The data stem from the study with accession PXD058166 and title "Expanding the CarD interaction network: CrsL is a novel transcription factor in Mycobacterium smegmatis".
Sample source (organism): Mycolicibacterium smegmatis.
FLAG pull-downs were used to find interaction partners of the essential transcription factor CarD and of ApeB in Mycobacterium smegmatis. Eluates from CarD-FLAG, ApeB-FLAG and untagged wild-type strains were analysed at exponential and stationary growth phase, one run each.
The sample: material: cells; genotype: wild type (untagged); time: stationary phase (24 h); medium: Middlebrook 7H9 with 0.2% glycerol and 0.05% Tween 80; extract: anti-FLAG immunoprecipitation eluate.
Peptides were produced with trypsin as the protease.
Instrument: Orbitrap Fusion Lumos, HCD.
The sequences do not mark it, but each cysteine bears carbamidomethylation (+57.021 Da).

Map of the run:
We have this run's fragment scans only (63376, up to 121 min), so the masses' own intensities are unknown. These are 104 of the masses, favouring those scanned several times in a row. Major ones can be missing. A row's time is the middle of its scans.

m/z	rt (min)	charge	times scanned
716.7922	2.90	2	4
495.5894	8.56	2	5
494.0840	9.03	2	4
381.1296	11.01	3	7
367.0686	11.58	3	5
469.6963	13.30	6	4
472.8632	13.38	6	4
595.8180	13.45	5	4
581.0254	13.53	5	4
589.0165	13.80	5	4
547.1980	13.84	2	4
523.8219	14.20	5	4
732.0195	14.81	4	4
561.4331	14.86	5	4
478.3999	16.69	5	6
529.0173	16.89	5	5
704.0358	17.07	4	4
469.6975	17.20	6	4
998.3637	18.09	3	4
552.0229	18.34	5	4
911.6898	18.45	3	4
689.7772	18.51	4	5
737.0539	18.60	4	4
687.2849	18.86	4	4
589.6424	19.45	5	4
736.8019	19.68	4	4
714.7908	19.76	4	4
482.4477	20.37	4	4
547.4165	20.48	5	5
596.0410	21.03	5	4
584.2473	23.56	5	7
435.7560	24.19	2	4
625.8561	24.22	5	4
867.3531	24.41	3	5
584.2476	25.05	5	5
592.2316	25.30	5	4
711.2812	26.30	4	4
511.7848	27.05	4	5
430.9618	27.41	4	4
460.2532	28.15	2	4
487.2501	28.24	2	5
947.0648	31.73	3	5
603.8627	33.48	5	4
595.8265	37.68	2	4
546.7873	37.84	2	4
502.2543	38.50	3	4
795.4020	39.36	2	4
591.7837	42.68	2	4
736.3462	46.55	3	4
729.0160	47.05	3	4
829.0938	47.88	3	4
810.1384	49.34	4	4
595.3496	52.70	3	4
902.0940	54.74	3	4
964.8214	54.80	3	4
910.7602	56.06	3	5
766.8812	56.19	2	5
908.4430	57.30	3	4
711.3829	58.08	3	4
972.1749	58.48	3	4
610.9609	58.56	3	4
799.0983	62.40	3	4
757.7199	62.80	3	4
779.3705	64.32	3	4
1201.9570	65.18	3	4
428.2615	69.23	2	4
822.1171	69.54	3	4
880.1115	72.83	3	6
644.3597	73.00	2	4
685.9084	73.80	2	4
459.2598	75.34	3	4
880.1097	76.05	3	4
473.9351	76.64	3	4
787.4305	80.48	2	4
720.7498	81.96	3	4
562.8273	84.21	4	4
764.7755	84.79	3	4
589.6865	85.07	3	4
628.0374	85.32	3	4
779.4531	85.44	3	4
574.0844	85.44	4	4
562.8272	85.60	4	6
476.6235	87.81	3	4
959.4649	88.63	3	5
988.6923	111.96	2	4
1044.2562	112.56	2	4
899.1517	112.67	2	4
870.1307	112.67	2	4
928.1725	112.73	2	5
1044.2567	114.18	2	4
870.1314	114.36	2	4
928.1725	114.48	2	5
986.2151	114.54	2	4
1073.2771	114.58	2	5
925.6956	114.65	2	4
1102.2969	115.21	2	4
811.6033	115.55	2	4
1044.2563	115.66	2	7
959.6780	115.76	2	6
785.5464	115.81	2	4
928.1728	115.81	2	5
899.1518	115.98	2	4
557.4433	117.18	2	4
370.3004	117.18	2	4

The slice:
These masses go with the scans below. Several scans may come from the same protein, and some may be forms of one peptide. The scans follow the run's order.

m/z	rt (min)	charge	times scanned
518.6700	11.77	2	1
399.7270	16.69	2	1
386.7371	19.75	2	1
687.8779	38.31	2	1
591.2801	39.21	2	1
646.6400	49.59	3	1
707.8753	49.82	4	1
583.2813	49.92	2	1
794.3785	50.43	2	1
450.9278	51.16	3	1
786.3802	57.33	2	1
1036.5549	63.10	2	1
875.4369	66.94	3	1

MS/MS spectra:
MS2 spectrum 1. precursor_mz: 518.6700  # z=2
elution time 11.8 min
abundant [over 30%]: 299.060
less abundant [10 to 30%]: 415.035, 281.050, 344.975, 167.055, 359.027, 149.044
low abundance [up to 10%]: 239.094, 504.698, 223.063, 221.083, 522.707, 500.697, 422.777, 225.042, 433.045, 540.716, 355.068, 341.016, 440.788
Identified fragments: none made
Shortlist: no reliable match

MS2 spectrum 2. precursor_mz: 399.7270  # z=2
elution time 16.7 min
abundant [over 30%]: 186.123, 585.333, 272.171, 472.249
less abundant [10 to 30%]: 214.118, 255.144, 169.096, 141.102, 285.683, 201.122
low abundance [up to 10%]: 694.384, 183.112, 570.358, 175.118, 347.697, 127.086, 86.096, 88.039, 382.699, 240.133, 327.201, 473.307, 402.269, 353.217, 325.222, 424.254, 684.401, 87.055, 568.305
Identified fragments:
ion	m/z
y1 +R	175.118
y2 +P	272.171
y4 +AE	472.249
y5 +L	585.333
y6 +V	684.401
b2 +NV	214.118
b3 +L	327.201
y2-NH3	255.144
y5-NH3	568.305
a1	87.055
a2	186.123
immonium L/I	86.096
Shortlist:
* NVLAEPR | 0.98
Protein: Deazaflavin-dependent nitroreductase family protein (MSMEI_1937, I7FI08)

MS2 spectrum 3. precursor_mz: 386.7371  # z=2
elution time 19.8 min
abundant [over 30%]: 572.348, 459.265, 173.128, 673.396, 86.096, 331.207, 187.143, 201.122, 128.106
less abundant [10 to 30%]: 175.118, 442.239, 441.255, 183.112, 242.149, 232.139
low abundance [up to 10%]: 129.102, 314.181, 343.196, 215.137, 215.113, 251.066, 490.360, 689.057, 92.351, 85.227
Identified fragments:
ion	m/z
y1 +R	175.118
y2 +G	232.139
y3 +V	331.207
y4 +Q	459.265
y5 +I	572.348
y6 +T	673.396
b2 +VT	201.122
y2-NH3	215.113
y3-NH3	314.181
y4-H2O	441.255
y4-NH3	442.239
b2-H2O	183.112
a2	173.128
internal-TI-CO	187.143
internal-TI	215.137
internal-IQ	242.149
internal-TIQ	343.196
immonium L/I	86.096
Shortlist:
* VTIQVGR | 0.98
Protein: Deazaflavin-dependent nitroreductase family protein (MSMEI_1937, I7FI08)

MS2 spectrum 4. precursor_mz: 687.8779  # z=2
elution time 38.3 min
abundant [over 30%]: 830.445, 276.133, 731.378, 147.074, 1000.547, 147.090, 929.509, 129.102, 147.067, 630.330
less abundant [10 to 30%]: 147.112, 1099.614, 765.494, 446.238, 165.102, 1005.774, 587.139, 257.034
Identified fragments:
ion	m/z
y8	630.330
y9 +T	731.378
y10 +V	830.445
y11 +V	929.509
y12 +A	1000.547
y13 +V	1099.614
b2 +FQ	276.133
b4 +VA	446.238
Shortlist:
* FQVAVVTGGGGGIGR | 0.90
Protein: Oxidoreductase, short chain dehydrogenase/reductase family protein (MSMEG_5966, A0R4V4)

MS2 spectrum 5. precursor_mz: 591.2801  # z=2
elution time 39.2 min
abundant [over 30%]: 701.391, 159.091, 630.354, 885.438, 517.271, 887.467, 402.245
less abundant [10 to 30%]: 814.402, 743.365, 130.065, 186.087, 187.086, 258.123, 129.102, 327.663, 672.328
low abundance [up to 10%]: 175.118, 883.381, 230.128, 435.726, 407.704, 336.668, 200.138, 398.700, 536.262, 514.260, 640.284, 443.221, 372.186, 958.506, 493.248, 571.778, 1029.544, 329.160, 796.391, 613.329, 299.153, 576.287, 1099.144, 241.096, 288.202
Identified fragments:
ion	m/z
y1 +R	175.118
y4 +FGN	493.248
y5 +M(ox)	640.284
y7 +GW	883.381
b2 +AN	186.087
y5-CH4SO	576.287
immonium W	159.091
Shortlist:
* ANLGWM(ox)FGNR | 0.99
Protein: Deazaflavin-dependent nitroreductase family protein (MSMEI_1937, I7FI08)

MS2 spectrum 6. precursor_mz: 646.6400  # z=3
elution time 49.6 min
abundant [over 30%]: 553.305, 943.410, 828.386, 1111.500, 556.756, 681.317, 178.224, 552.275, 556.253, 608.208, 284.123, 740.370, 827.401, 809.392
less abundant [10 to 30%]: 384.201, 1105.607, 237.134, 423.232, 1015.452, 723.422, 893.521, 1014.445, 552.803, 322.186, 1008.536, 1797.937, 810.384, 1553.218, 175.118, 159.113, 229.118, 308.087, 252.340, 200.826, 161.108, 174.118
Identified fragments:
ion	m/z
y1 +R	175.118
y2 +F	322.186
y3 +T	423.232
y4 +E	552.275
y5 +E	681.317
y6 +F	828.386
y7 +D	943.410
y8 +A	1014.445
y9 +P	1111.500
y9 2+	556.253
b2 +VH	237.134
b3 +F	384.201
b6 +LDQ	740.370
b7 +S	827.401
b7-H2O	809.392
internal-LD	229.118
internal-PAD	284.123
y9 2+ isotope	556.756
y8 isotope	1015.452
Shortlist:
* VHFLDQSPADFEETFR | 0.99
Protein: Oxidoreductase, short chain dehydrogenase/reductase family protein (MSMEG_5966, A0R4V4)

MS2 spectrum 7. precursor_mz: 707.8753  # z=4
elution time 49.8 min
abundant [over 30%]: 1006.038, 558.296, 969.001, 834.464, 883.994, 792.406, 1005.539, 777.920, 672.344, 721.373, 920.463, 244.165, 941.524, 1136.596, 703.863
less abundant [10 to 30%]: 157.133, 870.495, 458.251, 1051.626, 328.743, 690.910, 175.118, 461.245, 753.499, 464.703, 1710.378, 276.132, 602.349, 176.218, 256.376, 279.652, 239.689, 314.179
Identified fragments:
ion	m/z
y1 +R	175.118
y4 +GQT	461.245
y5 +P	558.296
y5 2+	279.652
y6 +N	672.344
b14 2+	777.920
b15 2+ +L	834.464
b16 2+ +V	883.994
b18 2+ +NE	1005.539
b18 2+ isotope	1006.038
Shortlist:
* GIAAEIDRVRYPNVLVNEFNPGQTR | 0.90
Protein: Oxidoreductase, short chain dehydrogenase/reductase family protein (MSMEG_5966, A0R4V4)

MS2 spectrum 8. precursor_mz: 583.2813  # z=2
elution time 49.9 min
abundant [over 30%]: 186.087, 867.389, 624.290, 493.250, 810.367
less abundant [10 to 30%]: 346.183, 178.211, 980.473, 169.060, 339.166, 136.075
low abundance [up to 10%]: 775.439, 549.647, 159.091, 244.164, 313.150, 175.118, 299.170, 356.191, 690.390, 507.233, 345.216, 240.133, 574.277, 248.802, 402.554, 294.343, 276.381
Relative to scan 5, this peptide measures about 16.00 Da lighter. Recurring here: scan 5's b2, y1 and y4. Moved by the same mass: that scan's y5 to 624.290, y7 to 867.389.
Identified fragments:
ion	m/z
y1 +R	175.118
y3 +GN	346.183
y4 +F	493.250
y5 +M	624.290
y6 +W	810.367
y7 +G	867.389
y8 +L	980.473
b2 +AN	186.087
b3 +L	299.170
b4 +G	356.191
b2-NH3	169.060
b4-NH3	339.166
prec-H2O 2+	574.277
immonium W	159.091
Shortlist:
* ANLGWMFGNR | 0.99
Protein: Deazaflavin-dependent nitroreductase family protein (MSMEI_1937, I7FI08)

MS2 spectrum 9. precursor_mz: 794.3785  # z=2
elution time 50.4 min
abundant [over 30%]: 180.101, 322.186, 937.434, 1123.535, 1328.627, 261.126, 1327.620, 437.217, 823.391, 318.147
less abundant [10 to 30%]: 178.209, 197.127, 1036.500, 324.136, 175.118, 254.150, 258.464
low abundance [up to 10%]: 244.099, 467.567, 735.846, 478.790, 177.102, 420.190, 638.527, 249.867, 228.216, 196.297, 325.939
Identified fragments:
ion	m/z
y1 +R	175.118
y2 +F	322.186
y3 +D	437.217
y7	823.391
y8 +N	937.434
y9 +V	1036.500
y10 +S	1123.535
y12 +GF	1327.620
b2 +LM(ox)	261.126
b3 +G	318.147
y3-NH3	420.190
b2-CH4SO	197.127
b3-CH4SO	254.150
y12 isotope	1328.627
Shortlist:
* LM(ox)GFSVNGSLEDFR | 0.99
Protein: Deazaflavin-dependent nitroreductase family protein (MSMEI_1937, I7FI08)

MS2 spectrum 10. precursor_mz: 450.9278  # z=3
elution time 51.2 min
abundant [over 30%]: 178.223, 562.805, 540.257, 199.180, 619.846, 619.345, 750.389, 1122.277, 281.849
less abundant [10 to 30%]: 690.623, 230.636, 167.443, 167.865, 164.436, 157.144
Identified fragments:
ion	m/z
y4	540.257
y6 +PI	750.389
y9 2+ +FRA	562.805
y10 2+ +L	619.345
a2	199.180
y10 2+ isotope	619.846
Shortlist:
* LLFRAPISMFR | 0.90
Protein: Deazaflavin-dependent nitroreductase family protein (MSMEI_1937, I7FI08)

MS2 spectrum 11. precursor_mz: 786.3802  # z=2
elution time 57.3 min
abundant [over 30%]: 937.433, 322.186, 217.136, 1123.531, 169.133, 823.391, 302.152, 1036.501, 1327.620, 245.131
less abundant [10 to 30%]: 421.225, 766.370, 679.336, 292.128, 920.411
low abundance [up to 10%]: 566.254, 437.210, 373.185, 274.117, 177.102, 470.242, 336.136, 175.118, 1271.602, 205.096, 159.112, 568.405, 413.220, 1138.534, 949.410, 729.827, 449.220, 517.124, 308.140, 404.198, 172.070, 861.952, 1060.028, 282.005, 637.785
Compared with scan 9, this peptide measures about 16.00 Da lighter. Shared peaks include scan 9's y1, y2, y3, y7, y8, y9, y10 and y12. Moved by the same mass: that scan's b2 to 245.131, b3 to 302.152.
Identified fragments:
ion	m/z
y1 +R	175.118
y2 +F	322.186
y3 +D	437.210
y4 +E	566.254
y5 +L	679.336
y6 +S	766.370
y7 +G	823.391
y8 +N	937.433
y9 +V	1036.501
y10 +S	1123.531
y12 +GF	1327.620
y13 2+ +M	729.827
b2 +LM	245.131
b3 +G	302.152
b4 +F	449.220
y8-NH3	920.411
a2	217.136
a4	421.225
internal-NG	172.070
internal-GF-CO	177.102
internal-GF	205.096
internal-GFS-H2O	274.117
internal-GFS	292.128
internal-MGF	336.136
Shortlist:
* LMGFSVNGSLEDFR | 0.99
Protein: Deazaflavin-dependent nitroreductase family protein (MSMEI_1937, I7FI08)

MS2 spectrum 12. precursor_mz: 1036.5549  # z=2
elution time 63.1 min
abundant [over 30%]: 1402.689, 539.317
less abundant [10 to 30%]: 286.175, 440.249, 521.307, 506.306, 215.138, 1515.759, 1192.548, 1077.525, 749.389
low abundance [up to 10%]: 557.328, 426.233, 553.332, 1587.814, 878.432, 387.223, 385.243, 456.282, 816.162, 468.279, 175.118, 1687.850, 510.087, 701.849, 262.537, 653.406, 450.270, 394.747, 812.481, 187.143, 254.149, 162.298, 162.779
Identified fragments:
ion	m/z
y1 +R	175.118
y4 +IFA	506.306
y7 +GAD	749.389
y8 +E	878.432
y10 +QA	1077.525
y11 +D	1192.548
y13 +PL	1402.689
y13 2+	701.849
y14 +L	1515.759
y16 +TA	1687.850
b2 +TI	215.138
b3 +A	286.175
b4 +V	385.243
b6 +TA	557.328
b5-H2O	468.279
b6-H2O	539.317
a2	187.143
Shortlist:
* TIAVTALPLDQAEGADIFAR | 0.99
Protein: Deazaflavin-dependent nitroreductase family protein (MSMEI_1937, I7FI08)

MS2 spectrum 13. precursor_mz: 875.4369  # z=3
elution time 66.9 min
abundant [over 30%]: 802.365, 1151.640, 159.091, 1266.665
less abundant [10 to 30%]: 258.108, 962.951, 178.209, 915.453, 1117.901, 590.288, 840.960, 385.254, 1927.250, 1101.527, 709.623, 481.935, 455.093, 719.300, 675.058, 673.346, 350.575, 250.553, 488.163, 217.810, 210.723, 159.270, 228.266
Identified fragments:
ion	m/z
y6	590.288
y8 +PD	802.365
y9 +L	915.453
y10 +W	1101.527
y18 2+	962.951
b13	1266.665
immonium W	159.091
Shortlist:
* ALSVVTEPPVEGSWAWLPDEAAGSR | 0.90
Protein: Lipoprotein lprQ (MSMEI_0907, I7FXB2)

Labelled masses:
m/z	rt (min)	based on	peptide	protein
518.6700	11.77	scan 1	unknown	-
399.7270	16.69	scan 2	NVLAEPR	Deazaflavin-dependent nitroreductase family protein (I7FI08)
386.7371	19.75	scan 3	VTIQVGR	Deazaflavin-dependent nitroreductase family protein (I7FI08)
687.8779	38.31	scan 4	FQVAVVTGGGGGIGR	Oxidoreductase, short chain dehydrogenase/reductase family protein (A0R4V4)
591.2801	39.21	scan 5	ANLGWM(ox)FGNR	Deazaflavin-dependent nitroreductase family protein (I7FI08)
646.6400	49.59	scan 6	VHFLDQSPADFEETFR	Oxidoreductase, short chain dehydrogenase/reductase family protein (A0R4V4)
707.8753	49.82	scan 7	GIAAEIDRVRYPNVLVNEFNPGQTR	Oxidoreductase, short chain dehydrogenase/reductase family protein (A0R4V4)
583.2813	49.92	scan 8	ANLGWMFGNR	Deazaflavin-dependent nitroreductase family protein (I7FI08)
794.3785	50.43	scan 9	LM(ox)GFSVNGSLEDFR	Deazaflavin-dependent nitroreductase family protein (I7FI08)
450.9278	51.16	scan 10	LLFRAPISMFR	Deazaflavin-dependent nitroreductase family protein (I7FI08)
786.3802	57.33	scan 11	LMGFSVNGSLEDFR	Deazaflavin-dependent nitroreductase family protein (I7FI08)
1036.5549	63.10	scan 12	TIAVTALPLDQAEGADIFAR	Deazaflavin-dependent nitroreductase family protein (I7FI08)
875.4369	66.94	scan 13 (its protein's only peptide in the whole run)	ALSVVTEPPVEGSWAWLPDEAAGSR	Lipoprotein lprQ (I7FXB2) (rests on one peptide)

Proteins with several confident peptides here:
- Scans 2, 3, 5, 8, 9, 10, 11 and 12: 6 peptides of Deazaflavin-dependent nitroreductase family protein (MSMEI_1937, I7FI08). These scans cover residues 16-36, 82-95, 97-116 and 132-145 of its 162 residues.
- Scans 4, 6 and 7: 3 peptides of Oxidoreductase, short chain dehydrogenase/reductase family protein (MSMEG_5966, A0R4V4). These scans cover residues 6-20, 93-108 and 164-188 of its 254 residues.